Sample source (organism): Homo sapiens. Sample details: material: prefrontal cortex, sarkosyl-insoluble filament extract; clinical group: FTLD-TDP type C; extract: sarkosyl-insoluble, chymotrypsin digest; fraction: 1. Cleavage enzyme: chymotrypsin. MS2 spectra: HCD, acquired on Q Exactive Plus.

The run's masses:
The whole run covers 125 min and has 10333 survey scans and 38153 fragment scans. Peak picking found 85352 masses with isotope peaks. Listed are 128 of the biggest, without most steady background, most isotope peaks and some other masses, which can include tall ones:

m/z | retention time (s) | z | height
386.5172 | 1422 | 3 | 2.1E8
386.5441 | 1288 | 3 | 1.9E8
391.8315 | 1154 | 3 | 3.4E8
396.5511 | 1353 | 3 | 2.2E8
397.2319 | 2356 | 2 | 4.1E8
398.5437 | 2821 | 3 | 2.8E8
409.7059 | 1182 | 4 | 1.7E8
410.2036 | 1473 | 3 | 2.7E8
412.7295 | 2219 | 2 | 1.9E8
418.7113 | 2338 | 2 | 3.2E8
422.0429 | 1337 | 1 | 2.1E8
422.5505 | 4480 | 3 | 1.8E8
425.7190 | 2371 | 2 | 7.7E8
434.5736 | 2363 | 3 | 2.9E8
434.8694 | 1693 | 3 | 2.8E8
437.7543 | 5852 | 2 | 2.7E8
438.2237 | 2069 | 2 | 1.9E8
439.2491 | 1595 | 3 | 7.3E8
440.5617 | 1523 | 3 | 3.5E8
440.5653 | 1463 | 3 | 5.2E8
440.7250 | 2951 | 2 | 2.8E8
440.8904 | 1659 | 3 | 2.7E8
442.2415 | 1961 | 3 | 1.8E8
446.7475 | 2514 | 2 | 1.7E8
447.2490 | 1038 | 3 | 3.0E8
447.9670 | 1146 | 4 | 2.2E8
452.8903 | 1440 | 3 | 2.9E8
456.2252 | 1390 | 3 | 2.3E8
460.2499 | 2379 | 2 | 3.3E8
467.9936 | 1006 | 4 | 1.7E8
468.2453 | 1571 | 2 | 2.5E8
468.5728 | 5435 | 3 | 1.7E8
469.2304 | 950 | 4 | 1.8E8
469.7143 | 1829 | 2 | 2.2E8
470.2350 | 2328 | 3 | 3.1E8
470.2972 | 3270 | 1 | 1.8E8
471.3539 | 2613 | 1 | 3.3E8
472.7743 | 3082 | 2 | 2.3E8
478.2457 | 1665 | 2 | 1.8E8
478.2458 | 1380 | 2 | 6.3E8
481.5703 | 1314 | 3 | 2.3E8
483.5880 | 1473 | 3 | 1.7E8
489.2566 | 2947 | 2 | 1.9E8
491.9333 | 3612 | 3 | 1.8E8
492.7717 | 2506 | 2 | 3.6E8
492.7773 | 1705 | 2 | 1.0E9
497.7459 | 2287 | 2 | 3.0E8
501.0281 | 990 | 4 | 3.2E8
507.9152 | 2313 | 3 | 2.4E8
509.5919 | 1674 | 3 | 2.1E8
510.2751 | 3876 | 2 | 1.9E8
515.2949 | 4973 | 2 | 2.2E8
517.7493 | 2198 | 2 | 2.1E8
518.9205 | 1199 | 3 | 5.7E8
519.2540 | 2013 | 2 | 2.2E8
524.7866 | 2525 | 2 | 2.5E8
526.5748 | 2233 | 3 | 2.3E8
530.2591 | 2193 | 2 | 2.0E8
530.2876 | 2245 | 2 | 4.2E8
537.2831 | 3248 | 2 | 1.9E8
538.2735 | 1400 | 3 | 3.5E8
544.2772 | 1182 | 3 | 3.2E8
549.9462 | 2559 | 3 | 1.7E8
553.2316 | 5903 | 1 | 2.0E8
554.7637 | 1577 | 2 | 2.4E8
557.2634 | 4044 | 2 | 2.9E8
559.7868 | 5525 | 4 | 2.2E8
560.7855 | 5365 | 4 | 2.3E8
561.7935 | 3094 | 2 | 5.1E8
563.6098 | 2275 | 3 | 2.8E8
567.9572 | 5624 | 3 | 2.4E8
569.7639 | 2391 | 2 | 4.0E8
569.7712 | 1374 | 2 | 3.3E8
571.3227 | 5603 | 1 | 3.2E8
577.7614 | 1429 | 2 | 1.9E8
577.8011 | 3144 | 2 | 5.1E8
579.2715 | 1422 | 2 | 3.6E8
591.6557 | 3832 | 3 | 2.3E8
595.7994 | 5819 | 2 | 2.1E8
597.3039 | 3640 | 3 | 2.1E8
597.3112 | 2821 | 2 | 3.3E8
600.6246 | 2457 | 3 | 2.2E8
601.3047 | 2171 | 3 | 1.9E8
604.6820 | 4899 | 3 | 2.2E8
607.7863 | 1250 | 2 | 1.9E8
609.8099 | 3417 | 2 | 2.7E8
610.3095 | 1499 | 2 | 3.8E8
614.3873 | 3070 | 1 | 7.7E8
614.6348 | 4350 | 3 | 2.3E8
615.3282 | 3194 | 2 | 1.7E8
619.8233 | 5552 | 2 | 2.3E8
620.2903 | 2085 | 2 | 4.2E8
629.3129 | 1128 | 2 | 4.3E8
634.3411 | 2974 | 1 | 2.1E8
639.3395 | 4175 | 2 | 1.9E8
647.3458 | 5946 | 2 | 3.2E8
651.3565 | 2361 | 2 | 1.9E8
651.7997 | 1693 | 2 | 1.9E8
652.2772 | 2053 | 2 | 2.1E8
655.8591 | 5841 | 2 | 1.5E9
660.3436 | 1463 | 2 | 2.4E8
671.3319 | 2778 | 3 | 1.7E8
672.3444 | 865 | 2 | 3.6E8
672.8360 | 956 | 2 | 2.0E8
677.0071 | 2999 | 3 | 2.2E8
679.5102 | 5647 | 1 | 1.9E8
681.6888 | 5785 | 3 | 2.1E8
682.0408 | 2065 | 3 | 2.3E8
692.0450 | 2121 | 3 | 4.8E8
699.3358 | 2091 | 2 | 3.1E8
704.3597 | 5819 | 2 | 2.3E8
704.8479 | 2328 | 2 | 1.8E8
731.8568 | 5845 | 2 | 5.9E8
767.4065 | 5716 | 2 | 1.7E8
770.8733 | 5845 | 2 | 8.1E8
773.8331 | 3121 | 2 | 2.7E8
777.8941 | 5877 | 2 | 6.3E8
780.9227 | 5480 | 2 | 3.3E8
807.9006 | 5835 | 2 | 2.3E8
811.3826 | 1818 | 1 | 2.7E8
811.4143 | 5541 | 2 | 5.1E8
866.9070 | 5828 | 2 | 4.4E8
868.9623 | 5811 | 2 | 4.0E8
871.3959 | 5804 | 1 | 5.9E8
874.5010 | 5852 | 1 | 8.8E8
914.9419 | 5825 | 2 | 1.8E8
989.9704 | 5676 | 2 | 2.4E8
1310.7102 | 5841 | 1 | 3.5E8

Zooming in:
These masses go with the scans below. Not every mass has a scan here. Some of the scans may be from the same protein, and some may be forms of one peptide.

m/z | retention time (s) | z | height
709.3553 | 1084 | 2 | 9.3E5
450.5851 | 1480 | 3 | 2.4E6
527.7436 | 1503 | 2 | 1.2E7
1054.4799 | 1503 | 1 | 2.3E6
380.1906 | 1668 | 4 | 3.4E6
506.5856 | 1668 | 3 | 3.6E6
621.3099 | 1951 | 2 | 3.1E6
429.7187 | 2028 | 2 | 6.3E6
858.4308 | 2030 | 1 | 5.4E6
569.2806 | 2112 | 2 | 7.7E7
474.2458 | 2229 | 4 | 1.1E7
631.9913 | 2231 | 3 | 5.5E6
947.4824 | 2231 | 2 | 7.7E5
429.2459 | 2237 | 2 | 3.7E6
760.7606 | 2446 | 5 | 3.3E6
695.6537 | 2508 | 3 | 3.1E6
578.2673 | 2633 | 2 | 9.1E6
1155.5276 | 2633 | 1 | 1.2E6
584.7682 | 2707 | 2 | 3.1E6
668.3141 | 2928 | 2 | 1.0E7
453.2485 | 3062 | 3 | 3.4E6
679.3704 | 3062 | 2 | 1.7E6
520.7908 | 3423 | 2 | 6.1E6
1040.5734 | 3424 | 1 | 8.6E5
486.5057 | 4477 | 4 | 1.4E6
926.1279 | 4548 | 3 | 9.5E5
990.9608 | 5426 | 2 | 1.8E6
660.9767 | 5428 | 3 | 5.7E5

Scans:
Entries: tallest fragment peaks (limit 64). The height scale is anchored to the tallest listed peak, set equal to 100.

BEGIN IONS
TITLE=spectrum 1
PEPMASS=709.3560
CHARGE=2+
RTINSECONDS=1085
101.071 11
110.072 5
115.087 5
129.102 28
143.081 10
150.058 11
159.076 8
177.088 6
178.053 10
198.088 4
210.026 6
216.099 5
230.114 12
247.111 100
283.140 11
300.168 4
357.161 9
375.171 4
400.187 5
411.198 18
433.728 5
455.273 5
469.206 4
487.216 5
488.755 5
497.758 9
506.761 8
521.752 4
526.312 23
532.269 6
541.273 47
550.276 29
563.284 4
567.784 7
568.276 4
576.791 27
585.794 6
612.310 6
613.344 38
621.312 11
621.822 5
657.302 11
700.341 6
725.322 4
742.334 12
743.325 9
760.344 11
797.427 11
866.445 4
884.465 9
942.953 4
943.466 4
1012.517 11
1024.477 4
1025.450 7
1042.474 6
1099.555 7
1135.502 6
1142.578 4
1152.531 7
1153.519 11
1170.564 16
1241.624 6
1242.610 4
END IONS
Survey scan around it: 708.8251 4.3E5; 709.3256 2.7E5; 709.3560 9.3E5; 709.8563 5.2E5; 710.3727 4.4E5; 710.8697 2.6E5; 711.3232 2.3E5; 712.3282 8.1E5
Best candidate: RGQLASPSSQSAAAS (confidence 99%)
Peak assignments: [(541.273, "b11-H2O^2+"), (613.344, "b6"), (550.276, "b11^2+"), (576.791, "b12-H2O^2+"), (526.312, "b5"), (1170.564, "b12"), (230.114, "y3-H2O"), (621.312, "b13^2+"), (797.427, "b8"), (1012.517, "b10"), (101.071, "Imm-Q"), (143.081, "internal AA"), (497.758, "b10-H2O^2+"), (884.465, "b9"), (159.076, "y2-H2O"), (506.761, "b10^2+"), (1099.555, "b11"), (585.794, "b12^2+"), (1241.624, "b13"), (700.341, "precursor-H2O^2+"), (612.310, "b13-H2O^2+"), (177.088, "y2"), (487.216, "internal PSSQS"), (455.273, "b4"), (216.099, "internal SQ"), (433.728, "b9-H2O^2+"), (115.087, "internal AA-CO"), (866.445, "b9-H2O"), (198.088, "internal SQ-H2O")]

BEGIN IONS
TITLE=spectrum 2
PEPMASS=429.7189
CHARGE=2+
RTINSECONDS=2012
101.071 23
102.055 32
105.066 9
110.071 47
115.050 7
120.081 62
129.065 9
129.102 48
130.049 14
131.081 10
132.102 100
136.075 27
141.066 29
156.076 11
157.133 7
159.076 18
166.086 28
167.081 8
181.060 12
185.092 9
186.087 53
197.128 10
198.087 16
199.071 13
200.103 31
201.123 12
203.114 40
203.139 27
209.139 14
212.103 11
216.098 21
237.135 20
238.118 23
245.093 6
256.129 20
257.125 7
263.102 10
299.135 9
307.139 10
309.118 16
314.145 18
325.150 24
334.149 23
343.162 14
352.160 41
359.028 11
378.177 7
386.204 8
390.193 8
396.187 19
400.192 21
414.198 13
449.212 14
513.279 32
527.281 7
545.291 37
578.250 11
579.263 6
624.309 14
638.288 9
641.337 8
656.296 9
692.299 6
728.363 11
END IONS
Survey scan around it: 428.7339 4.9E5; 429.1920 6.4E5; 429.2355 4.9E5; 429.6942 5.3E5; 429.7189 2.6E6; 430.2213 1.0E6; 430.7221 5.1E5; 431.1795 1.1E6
Best candidate: GGAQPSASAL (confidence 99%)
Peak assignments: [(132.102, "y1"), (186.087, "b3"), (545.291, "y6"), (203.139, "y2"), (101.071, "Imm-Q"), (238.118, "internal PSA-H2O"), (256.129, "internal PSA"), (314.145, "b4"), (343.162, "internal PSAS"), (414.198, "internal PSASA"), (656.296, "b8"), (638.288, "b8-H2O"), (257.125, "internal GAQ"), (527.281, "y6-H2O"), (115.050, "b2")]

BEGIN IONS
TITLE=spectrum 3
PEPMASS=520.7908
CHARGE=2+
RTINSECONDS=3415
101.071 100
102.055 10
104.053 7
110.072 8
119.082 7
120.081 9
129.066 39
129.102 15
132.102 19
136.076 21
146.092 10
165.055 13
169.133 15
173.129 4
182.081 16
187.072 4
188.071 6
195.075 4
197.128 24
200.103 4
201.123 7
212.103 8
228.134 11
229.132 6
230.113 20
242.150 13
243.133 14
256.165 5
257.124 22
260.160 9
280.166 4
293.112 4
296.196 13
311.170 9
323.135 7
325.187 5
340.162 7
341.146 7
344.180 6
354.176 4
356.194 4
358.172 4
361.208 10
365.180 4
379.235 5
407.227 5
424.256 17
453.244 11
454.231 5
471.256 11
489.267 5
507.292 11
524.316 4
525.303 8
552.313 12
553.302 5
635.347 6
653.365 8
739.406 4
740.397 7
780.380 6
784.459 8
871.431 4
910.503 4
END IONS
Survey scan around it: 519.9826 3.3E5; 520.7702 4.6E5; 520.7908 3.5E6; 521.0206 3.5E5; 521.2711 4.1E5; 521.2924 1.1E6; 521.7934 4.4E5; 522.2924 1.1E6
Best candidate: GAQPVVQTQL (confidence 99%)
Peak assignments: [(101.071, "a2"), (129.066, "b2"), (197.128, "internal PV"), (257.124, "b3"), (230.113, "internal QT"), (132.102, "y1"), (424.256, "internal QPVV"), (169.133, "internal PV-CO"), (243.133, "y2-NH3"), (296.196, "internal PVV"), (242.150, "y2-H2O"), (552.313, "b6"), (228.134, "internal VQ"), (453.244, "b5"), (471.256, "y4-H2O"), (361.208, "y3"), (260.160, "y2"), (212.103, "internal QT-H2O"), (653.365, "internal PVVQTQ"), (784.459, "y7"), (525.303, "internal PVVQT"), (340.162, "internal QTQ-H2O"), (344.180, "y3-NH3"), (229.132, "a3"), (489.267, "y4"), (325.187, "internal QPV"), (354.176, "b4"), (358.172, "internal QTQ"), (524.316, "a6"), (200.103, "internal AQ")]

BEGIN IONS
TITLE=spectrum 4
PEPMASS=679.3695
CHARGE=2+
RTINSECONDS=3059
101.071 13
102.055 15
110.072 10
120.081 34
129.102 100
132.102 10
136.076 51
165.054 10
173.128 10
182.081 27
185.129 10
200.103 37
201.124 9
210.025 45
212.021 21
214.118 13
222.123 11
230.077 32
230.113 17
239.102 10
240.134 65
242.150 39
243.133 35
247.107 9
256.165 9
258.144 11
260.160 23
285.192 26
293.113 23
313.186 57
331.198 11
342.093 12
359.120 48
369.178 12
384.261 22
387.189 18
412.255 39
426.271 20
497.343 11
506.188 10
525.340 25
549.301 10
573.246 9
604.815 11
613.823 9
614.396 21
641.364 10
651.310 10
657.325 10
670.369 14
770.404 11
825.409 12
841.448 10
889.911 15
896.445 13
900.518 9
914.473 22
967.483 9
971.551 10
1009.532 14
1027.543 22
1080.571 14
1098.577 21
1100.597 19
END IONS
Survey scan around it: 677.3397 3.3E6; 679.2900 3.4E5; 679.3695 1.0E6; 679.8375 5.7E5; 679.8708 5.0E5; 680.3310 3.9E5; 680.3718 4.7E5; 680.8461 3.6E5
Best candidate: EKEADAKAAIAQL (confidence 99%)
Peak assignments: [(240.134, "b2-H2O"), (313.186, "y3-H2O"), (242.150, "y2-H2O"), (243.133, "y2-NH3"), (260.160, "y2"), (1027.543, "b10"), (384.261, "internal KAAI"), (1098.577, "b11"), (426.271, "y4-H2O"), (1100.597, "y11"), (387.189, "b3"), (102.055, "a1"), (670.369, "precursor-H2O^2+"), (1009.532, "b10-H2O"), (1080.571, "b11-H2O"), (101.071, "Imm-Q"), (896.445, "b9-H2O"), (825.409, "b8-H2O"), (369.178, "b3-H2O"), (258.144, "b2"), (604.815, "b12-H2O^2+"), (331.198, "y3"), (132.102, "y1"), (971.551, "y10"), (613.823, "b12^2+"), (900.518, "y9"), (573.246, "b5"), (256.165, "internal AAI")]

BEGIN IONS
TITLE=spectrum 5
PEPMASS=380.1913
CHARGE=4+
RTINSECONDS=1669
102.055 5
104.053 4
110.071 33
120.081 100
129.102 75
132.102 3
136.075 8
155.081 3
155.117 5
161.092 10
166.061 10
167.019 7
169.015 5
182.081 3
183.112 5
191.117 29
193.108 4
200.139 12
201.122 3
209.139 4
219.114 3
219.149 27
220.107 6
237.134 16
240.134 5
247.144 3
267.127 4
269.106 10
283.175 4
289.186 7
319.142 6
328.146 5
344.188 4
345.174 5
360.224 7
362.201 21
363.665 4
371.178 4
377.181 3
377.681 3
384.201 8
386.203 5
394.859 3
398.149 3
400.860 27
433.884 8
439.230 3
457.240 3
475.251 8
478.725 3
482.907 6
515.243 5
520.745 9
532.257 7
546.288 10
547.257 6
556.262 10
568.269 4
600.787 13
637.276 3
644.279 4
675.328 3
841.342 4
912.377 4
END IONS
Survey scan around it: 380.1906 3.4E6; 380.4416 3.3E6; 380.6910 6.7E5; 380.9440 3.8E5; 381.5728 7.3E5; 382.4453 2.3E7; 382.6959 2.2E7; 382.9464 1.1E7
Best candidate: AFVHMEKEADAKAA (confidence 99%)
Peak assignments: [(120.081, "Imm-F"), (110.071, "Imm-H"), (191.117, "a2"), (400.860, "y11^3+"), (219.149, "internal FV-CO"), (237.134, "internal VH"), (600.787, "y11^2+"), (200.139, "internal AK"), (161.092, "y2"), (269.106, "internal HM"), (546.288, "y6"), (384.201, "internal FVH"), (433.884, "y12^3+"), (475.251, "y5"), (360.224, "y4"), (532.257, "y10^2+"), (289.186, "y3"), (482.907, "y13^3+"), (386.203, "internal ADAK"), (102.055, "Imm-E"), (515.243, "internal FVHM"), (209.139, "internal VH-CO"), (104.053, "Imm-M"), (568.269, "b5-H2O"), (457.240, "y5-H2O"), (398.149, "internal HME"), (219.114, "b2"), (247.144, "internal FV"), (675.328, "y7")]

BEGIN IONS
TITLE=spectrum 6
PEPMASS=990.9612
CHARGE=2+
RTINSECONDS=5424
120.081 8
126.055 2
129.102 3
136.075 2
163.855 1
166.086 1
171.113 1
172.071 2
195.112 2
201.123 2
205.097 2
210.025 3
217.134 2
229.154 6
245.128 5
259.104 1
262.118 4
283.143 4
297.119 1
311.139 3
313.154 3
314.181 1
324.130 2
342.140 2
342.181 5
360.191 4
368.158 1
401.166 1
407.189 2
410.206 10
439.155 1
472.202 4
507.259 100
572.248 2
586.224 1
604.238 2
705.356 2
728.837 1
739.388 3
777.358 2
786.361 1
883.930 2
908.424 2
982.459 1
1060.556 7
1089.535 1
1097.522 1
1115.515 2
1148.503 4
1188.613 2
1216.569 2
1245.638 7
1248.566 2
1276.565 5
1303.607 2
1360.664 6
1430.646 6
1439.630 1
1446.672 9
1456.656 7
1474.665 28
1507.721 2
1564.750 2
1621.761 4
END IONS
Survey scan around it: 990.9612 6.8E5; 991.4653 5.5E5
Best candidate: GNSTGGFDGQARQPTPPFF (confidence 99%)
Peak assignments: [(507.259, "y4"), (1474.665, "b15"), (410.206, "y3"), (1446.672, "a15"), (120.081, "Imm-F"), (1456.656, "b15-H2O"), (1060.556, "y9"), (1245.638, "y11"), (1360.664, "y12"), (342.181, "internal PPF"), (1276.565, "b13"), (245.128, "internal PF"), (1148.503, "b12"), (1621.761, "y15"), (262.118, "internal GGF"), (313.154, "y2"), (1248.566, "a13"), (172.071, "b2"), (217.134, "internal PF-CO"), (342.140, "b4-H2O"), (705.356, "y6"), (908.424, "b18^2+"), (1564.750, "y14"), (1507.721, "y13"), (777.358, "b16-H2O^2+"), (195.112, "internal PP"), (205.097, "internal GF"), (1188.613, "y10"), (604.238, "b7-NH3"), (786.361, "b16^2+"), (728.837, "b15-H2O^2+"), (166.086, "y1"), (259.104, "b3")]

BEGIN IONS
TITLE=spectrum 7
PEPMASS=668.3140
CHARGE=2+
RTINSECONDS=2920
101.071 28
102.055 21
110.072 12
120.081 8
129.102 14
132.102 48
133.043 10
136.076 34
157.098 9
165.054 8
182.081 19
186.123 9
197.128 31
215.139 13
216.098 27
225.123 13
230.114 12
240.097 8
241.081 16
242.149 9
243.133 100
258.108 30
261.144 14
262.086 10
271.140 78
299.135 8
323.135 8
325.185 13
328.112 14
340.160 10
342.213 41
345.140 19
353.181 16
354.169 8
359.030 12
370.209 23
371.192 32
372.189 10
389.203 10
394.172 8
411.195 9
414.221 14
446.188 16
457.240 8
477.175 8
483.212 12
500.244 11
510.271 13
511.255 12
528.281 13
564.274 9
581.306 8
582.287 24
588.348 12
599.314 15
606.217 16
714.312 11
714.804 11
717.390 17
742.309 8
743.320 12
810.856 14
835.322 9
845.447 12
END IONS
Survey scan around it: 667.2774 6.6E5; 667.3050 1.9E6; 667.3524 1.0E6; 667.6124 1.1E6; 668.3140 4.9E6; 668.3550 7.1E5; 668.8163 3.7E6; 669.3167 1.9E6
Best candidate: VGNVSAAC(+57.02)TSQEL (confidence 99%)
Peak assignments: [(243.133, "y2-H2O"), (271.140, "b3"), (132.102, "y1"), (342.213, "a4"), (371.192, "y3-H2O"), (258.108, "internal QE"), (101.071, "Imm-Q"), (216.098, "internal SQ"), (582.287, "b7-NH3"), (370.209, "b4"), (102.055, "Imm-E"), (345.140, "internal SQE"), (353.181, "b4-NH3"), (446.188, "internal TSQE"), (599.314, "b7"), (129.102, "a2"), (261.144, "y2"), (528.281, "b6"), (510.271, "b6-H2O"), (511.255, "b6-NH3"), (230.114, "internal SAA"), (372.189, "internal NVSA"), (133.043, "Imm-C(cam)"), (262.086, "internal C(+57.02)T"), (389.203, "y3"), (157.098, "b2"), (581.306, "b7-H2O"), (240.097, "internal QE-H2O"), (457.240, "b5"), (477.175, "internal C(+57.02)TSQ")]

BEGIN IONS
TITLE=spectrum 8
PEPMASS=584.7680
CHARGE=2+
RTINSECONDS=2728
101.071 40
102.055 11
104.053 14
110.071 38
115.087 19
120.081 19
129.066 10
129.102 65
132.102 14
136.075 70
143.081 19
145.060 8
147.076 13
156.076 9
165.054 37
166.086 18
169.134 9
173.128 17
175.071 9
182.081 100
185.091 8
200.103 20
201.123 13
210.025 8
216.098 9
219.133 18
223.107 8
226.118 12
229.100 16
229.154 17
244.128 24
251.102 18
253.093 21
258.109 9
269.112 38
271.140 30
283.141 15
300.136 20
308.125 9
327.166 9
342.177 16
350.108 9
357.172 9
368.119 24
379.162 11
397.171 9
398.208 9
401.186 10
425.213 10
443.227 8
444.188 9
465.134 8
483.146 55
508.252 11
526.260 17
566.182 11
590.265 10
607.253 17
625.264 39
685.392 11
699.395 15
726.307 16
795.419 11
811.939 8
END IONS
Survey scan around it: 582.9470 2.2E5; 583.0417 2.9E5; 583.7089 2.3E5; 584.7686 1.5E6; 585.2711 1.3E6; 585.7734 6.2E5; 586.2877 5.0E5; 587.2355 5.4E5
Best candidate: AAQATTPMAGSY (confidence 99%)
Peak assignments: [(182.081, "y1"), (136.075, "Imm-Y"), (101.071, "Imm-Q"), (625.264, "y6"), (269.112, "y2"), (271.140, "b3"), (300.136, "internal PMA"), (143.081, "b2"), (115.087, "a2"), (251.102, "y2-H2O"), (526.260, "b6-H2O"), (607.253, "y6-H2O"), (342.177, "b4"), (726.307, "y7"), (104.053, "Imm-M"), (379.162, "y4-H2O"), (401.186, "internal TPMA"), (425.213, "b5-H2O"), (308.125, "y3-H2O"), (444.188, "internal PMAGS"), (397.171, "y4"), (216.098, "internal AGS"), (443.227, "b5")]

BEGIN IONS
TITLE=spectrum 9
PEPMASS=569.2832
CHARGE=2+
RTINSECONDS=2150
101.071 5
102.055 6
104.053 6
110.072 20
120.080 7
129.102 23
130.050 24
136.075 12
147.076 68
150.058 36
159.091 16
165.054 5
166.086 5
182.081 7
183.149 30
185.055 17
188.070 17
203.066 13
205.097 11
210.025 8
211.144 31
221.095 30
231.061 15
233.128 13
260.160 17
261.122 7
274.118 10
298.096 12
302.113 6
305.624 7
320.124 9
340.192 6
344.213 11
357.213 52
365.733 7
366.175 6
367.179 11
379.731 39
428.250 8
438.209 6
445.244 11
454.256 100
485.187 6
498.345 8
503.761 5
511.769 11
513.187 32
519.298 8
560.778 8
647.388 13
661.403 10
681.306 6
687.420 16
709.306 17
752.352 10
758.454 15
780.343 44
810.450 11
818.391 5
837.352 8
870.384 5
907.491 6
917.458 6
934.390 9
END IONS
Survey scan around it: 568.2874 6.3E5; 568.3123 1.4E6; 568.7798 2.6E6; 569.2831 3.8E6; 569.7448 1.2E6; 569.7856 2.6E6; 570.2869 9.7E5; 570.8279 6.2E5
Best candidate: DDPYKKAVAM (confidence 99%)
Peak assignments: [(454.256, "y8^2+"), (150.058, "y1"), (221.095, "y2"), (687.420, "internal PYKKAV"), (231.061, "b2"), (647.388, "y6"), (203.066, "a2"), (136.075, "Imm-Y"), (511.769, "y9^2+"), (810.450, "y7"), (519.298, "y5"), (104.053, "Imm-M"), (917.458, "b8")]

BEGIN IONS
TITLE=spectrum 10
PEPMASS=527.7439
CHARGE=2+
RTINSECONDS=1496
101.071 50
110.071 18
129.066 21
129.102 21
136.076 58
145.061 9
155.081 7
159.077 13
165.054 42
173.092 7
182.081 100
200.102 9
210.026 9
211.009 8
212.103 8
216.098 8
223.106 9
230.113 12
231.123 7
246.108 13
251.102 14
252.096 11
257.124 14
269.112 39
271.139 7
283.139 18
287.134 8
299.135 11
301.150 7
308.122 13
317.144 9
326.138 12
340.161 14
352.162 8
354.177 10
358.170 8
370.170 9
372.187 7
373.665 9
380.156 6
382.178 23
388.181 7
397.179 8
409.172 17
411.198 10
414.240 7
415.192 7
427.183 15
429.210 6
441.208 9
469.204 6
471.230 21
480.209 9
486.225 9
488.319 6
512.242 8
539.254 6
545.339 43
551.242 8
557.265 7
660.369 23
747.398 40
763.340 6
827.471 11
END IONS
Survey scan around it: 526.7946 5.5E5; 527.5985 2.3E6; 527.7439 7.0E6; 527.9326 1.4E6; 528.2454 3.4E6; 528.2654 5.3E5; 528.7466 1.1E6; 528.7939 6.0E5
Best candidate: GAQSAAAATGSY (confidence 99%)
Peak assignments: [(182.081, "y1"), (136.076, "Imm-Y"), (101.071, "a2"), (269.112, "y2"), (129.066, "b2"), (409.172, "y4-H2O"), (427.183, "y4"), (257.124, "b3"), (251.102, "y2-H2O"), (246.108, "internal TGS"), (159.077, "internal SA"), (308.122, "y3-H2O"), (326.138, "y3"), (230.113, "internal SAA"), (200.102, "internal AQ"), (317.144, "internal ATGS"), (480.209, "y5-H2O"), (486.225, "b6"), (145.061, "internal GS"), (551.242, "y6-H2O"), (216.098, "internal QS"), (212.103, "internal SAA-H2O"), (397.179, "b5-H2O"), (358.170, "internal AQSA"), (287.134, "internal AQS"), (301.150, "internal SAAA"), (415.192, "b5"), (557.265, "b7"), (173.092, "internal AT"), (155.081, "internal AT-H2O"), (539.254, "b7-H2O"), (469.204, "b6-NH3")]

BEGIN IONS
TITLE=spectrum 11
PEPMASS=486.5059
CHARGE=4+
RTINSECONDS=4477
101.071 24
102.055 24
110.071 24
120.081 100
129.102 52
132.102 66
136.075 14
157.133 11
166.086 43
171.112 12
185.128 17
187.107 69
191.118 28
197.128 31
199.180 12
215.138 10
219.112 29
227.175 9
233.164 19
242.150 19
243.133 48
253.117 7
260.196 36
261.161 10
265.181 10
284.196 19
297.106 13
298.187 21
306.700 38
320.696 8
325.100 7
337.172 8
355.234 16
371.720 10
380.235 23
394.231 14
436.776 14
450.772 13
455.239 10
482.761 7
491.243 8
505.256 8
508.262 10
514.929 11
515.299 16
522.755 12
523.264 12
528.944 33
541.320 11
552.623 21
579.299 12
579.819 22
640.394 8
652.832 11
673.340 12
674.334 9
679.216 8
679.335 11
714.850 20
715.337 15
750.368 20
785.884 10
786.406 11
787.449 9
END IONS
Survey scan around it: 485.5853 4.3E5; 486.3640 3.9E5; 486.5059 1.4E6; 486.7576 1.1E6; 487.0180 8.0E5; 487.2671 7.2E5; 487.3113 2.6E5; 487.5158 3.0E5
Best candidate: AFVHMEKEADAKAAIAQL (confidence 90%)
Peak assignments: [(120.081, "Imm-F"), (132.102, "y1"), (243.133, "y2-NH3"), (219.112, "b2"), (191.118, "a2"), (110.071, "Imm-H"), (101.071, "Imm-Q"), (102.055, "Imm-E"), (714.850, "b13^2+"), (750.368, "b14^2+"), (242.150, "y2-H2O"), (679.335, "b12^2+"), (455.239, "b4")]

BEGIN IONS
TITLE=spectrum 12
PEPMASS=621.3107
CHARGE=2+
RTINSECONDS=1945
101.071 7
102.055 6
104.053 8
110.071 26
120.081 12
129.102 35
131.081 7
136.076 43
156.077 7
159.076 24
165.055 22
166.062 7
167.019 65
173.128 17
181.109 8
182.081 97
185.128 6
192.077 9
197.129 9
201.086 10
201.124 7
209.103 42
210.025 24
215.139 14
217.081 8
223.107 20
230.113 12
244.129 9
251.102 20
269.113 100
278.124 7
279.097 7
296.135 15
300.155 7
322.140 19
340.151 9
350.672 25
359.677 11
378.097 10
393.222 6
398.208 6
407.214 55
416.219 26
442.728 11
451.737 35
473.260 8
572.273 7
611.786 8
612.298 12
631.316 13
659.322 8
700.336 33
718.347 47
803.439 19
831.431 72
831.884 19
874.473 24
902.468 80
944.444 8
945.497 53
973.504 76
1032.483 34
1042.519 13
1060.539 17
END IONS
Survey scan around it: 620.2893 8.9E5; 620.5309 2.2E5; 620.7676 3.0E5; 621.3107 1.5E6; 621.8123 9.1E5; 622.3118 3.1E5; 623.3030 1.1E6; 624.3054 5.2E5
Best candidate: RTQSSASLAASY (confidence 99%)
Peak assignments: [(269.113, "y2"), (182.081, "y1"), (902.468, "b9"), (973.504, "b10"), (831.431, "b8"), (407.214, "b8-H2O^2+"), (718.347, "b7"), (136.076, "Imm-Y"), (451.737, "b9^2+"), (700.336, "b7-H2O"), (416.219, "b8^2+"), (350.672, "b7-H2O^2+"), (874.473, "a9"), (159.076, "internal SA"), (251.102, "y2-H2O"), (803.439, "a8"), (322.140, "y3-H2O"), (173.128, "internal SL-CO"), (1060.539, "b11"), (631.316, "b6"), (1042.519, "b11-H2O"), (230.113, "internal TQ"), (612.298, "precursor-H2O^2+"), (442.728, "b9-H2O^2+"), (359.677, "b7^2+"), (340.151, "y3"), (201.124, "internal SL"), (131.081, "internal SA-CO"), (101.071, "Imm-Q"), (185.128, "internal LA")]

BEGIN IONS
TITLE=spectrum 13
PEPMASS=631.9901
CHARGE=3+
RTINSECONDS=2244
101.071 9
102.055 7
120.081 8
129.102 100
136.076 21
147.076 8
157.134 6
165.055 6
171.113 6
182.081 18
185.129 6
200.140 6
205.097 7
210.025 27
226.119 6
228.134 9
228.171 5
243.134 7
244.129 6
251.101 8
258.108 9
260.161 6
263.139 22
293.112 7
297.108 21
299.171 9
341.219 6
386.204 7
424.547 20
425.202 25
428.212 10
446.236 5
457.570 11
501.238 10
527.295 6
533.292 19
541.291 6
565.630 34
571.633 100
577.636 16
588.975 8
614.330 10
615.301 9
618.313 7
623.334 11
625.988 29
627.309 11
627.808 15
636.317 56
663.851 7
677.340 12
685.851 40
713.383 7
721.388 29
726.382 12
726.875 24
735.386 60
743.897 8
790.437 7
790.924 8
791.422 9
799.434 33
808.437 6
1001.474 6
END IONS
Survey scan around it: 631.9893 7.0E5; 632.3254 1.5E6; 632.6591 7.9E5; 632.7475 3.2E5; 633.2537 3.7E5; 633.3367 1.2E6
Best candidate: ERRGRVIEC(+57.02)DVVKDY (confidence 90%)
Peak assignments: [(735.386, "b12^2+"), (636.317, "b10^2+"), (685.851, "b11^2+"), (799.434, "b13^2+"), (625.988, "precursor-H2O^3+"), (425.202, "y3"), (297.108, "y2"), (136.076, "Imm-Y"), (182.081, "y1"), (627.808, "b10-NH3^2+"), (677.340, "b11-NH3^2+"), (726.382, "b12-H2O^2+"), (627.309, "b10-H2O^2+"), (623.334, "y5"), (791.422, "b13-NH3^2+ isotope"), (790.924, "b13-NH3^2+"), (588.975, "y14^3+"), (102.055, "a1")]

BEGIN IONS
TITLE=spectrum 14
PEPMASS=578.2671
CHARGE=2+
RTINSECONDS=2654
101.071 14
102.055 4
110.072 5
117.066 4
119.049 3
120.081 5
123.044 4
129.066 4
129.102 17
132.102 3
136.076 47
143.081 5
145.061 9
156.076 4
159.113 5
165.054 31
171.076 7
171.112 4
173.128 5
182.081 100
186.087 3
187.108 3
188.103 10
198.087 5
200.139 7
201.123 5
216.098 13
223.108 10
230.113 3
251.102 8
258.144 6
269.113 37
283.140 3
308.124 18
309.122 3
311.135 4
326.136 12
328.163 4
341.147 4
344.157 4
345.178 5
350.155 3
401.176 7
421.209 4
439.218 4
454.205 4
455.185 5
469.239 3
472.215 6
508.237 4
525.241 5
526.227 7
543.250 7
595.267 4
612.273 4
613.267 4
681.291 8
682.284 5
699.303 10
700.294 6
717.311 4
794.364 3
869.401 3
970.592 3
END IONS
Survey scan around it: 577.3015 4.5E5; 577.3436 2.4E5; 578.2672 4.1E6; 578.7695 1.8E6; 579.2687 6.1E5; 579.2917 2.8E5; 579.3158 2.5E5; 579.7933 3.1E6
Best candidate: NTQGAASSLGSY (confidence 99%)
Peak assignments: [(182.081, "y1"), (136.076, "Imm-Y"), (269.113, "y2"), (308.124, "y3-H2O"), (101.071, "Imm-Q"), (216.098, "b2"), (326.136, "y3"), (188.103, "a2"), (699.303, "b8-H2O"), (145.061, "internal GS"), (251.102, "y2-H2O"), (543.250, "b6"), (526.227, "b6-NH3"), (401.176, "b4"), (258.144, "internal SLG"), (472.215, "b5"), (700.294, "b8-NH3"), (173.128, "internal SL-CO"), (201.123, "internal SL"), (345.178, "internal SSLG"), (455.185, "b5-NH3"), (143.081, "internal AA"), (525.241, "b6-H2O"), (198.087, "b2-H2O"), (117.066, "internal GS-CO"), (612.273, "b7-H2O"), (595.267, "y6-H2O"), (508.237, "y5-H2O"), (129.066, "internal GA"), (344.157, "b3"), (454.205, "b5-H2O"), (328.163, "internal QGAA"), (421.209, "y4-H2O"), (717.311, "b8"), (171.112, "internal LG"), (439.218, "y4"), (186.087, "internal QG"), (230.113, "internal TQ"), (869.401, "b10-H2O"), (794.364, "y9-H2O")]

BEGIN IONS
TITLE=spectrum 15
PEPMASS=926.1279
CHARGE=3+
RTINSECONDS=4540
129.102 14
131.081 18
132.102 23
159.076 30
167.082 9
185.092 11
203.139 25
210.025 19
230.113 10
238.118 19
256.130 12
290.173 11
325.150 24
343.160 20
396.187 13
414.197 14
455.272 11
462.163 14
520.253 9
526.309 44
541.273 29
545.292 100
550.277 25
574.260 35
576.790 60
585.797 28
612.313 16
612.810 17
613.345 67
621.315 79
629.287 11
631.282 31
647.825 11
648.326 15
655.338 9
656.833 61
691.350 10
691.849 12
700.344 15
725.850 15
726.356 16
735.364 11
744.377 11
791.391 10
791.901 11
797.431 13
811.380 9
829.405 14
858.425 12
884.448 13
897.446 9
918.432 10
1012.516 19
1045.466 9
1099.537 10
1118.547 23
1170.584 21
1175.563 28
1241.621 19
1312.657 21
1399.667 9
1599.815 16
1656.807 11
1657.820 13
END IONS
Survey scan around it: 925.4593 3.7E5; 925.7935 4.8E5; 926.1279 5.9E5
Best candidate: RGQLASPSSQSAAASSLGPYGGAQPSASAL via the M+2 peak (confidence 99%)
Peak assignments: [(545.292, "y6"), (621.315, "b13^2+"), (613.345, "b6"), (656.833, "b14^2+"), (576.790, "b12-H2O^2+"), (526.309, "b5"), (574.260, "internal PYGGAQ"), (159.076, "internal AS"), (541.273, "b11-H2O^2+"), (585.797, "b12^2+"), (1175.563, "y13"), (203.139, "y2"), (550.277, "b11^2+"), (1118.547, "y12"), (132.102, "y1"), (1170.584, "b12"), (1312.657, "b14"), (343.160, "internal ASPS"), (1012.516, "b10"), (1241.621, "b13"), (238.118, "internal ASP-H2O"), (131.081, "internal AS-CO"), (612.810, "b13-H2O^2+ isotope"), (612.313, "b13-H2O^2+"), (1599.815, "b17"), (648.326, "b14-NH3^2+"), (700.344, "b15^2+"), (414.197, "internal PSASA"), (1657.820, "y19-H2O"), (884.448, "b9"), (797.431, "b8"), (691.849, "b15-H2O^2+ isotope"), (858.425, "y10"), (256.130, "internal ASP"), (290.173, "y3"), (455.272, "b4"), (647.825, "b14-H2O^2+"), (185.092, "internal SP"), (791.901, "b17-NH3^2+"), (691.350, "b15-H2O^2+"), (1099.537, "b11"), (230.113, "internal SAA"), (655.338, "y7-H2O"), (167.082, "internal SP-H2O")]

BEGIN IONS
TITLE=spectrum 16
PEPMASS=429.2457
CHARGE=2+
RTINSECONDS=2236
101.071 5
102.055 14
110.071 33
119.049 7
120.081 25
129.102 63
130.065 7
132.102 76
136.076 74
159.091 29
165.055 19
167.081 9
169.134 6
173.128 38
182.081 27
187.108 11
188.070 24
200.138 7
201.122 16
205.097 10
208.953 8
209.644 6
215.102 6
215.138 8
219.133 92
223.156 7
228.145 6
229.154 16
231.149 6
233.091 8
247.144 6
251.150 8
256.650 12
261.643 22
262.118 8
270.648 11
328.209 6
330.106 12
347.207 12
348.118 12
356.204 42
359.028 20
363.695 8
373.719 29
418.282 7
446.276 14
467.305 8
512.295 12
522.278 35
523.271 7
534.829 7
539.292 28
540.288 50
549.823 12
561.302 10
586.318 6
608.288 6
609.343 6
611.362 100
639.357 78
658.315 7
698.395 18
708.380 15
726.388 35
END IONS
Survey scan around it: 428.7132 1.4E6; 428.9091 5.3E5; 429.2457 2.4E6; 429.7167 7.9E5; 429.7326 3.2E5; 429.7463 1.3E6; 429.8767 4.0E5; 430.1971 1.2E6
Best candidate: RAQPSVSL (confidence 80%)
Peak assignments: [(611.362, "a6"), (219.133, "y2"), (639.357, "b6"), (132.102, "y1"), (540.288, "b5"), (356.204, "b3"), (522.278, "b5-H2O"), (726.388, "b7"), (261.643, "b5-H2O^2+"), (698.395, "a7"), (201.122, "y2-H2O"), (708.380, "b7-H2O"), (512.295, "a5"), (270.648, "b5^2+"), (363.695, "b7^2+"), (328.209, "a3"), (228.145, "b2"), (101.071, "Imm-Q")]

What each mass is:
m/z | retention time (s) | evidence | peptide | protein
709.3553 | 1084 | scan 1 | RGQLASPSSQSAAAS | RBM14
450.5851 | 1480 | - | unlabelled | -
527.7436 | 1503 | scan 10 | GAQSAAAATGSY | RBM14
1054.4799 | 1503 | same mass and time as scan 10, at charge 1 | GAQSAAAATGSY | RBM14
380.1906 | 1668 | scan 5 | AFVHMEKEADAKAA | RBM14
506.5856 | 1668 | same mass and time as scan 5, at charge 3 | AFVHMEKEADAKAA | RBM14
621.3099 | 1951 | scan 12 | RTQSSASLAASY | RBM14
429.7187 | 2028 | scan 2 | GGAQPSASAL | RBM14
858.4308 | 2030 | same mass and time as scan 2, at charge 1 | GGAQPSASAL | RBM14
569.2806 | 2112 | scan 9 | DDPYKKAVAM | RBM14
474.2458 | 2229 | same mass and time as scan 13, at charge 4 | ERRGRVIEC(+57.02)DVVKDY | RBM14
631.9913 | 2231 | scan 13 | ERRGRVIEC(+57.02)DVVKDY | RBM14
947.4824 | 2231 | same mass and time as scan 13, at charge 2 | ERRGRVIEC(+57.02)DVVKDY | RBM14
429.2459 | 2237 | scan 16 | RAQPSVSL (uncertain) | RBM14, if the peptide is right
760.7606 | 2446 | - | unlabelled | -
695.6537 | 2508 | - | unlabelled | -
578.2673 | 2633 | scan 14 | NTQGAASSLGSY | RBM14
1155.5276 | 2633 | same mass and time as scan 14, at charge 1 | NTQGAASSLGSY | RBM14
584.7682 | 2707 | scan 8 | AAQATTPMAGSY | RBM14
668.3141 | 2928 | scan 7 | VGNVSAAC(+57.02)TSQEL | RBM14
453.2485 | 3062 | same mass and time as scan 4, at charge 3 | EKEADAKAAIAQL | RBM14
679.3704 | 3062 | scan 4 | EKEADAKAAIAQL | RBM14
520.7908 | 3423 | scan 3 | GAQPVVQTQL | RBM14
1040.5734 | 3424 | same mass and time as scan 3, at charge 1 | GAQPVVQTQL | RBM14
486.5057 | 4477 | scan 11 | AFVHMEKEADAKAAIAQL | RBM14
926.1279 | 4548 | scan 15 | RGQLASPSSQSAAASSLGPYGGAQPSASAL via the M+2 peak | RBM14
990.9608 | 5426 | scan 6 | GNSTGGFDGQARQPTPPFF | RBM14
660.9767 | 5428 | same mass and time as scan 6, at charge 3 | GNSTGGFDGQARQPTPPFF | RBM14

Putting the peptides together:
- Scans 1, 2, 3, 4, 5, 6, 7, 8, 9, 10, 11, 12, 13, 14 and 15: 15 peptides of RNA-binding protein 14 (RBM14, Q96PK6). These scans cover residues 83-95, 100-132, 192-210, 286-315, 366-377, 450-471, 487-498, 517-528 and 589-598 of its 669 residues. Scan 16 may belong here too.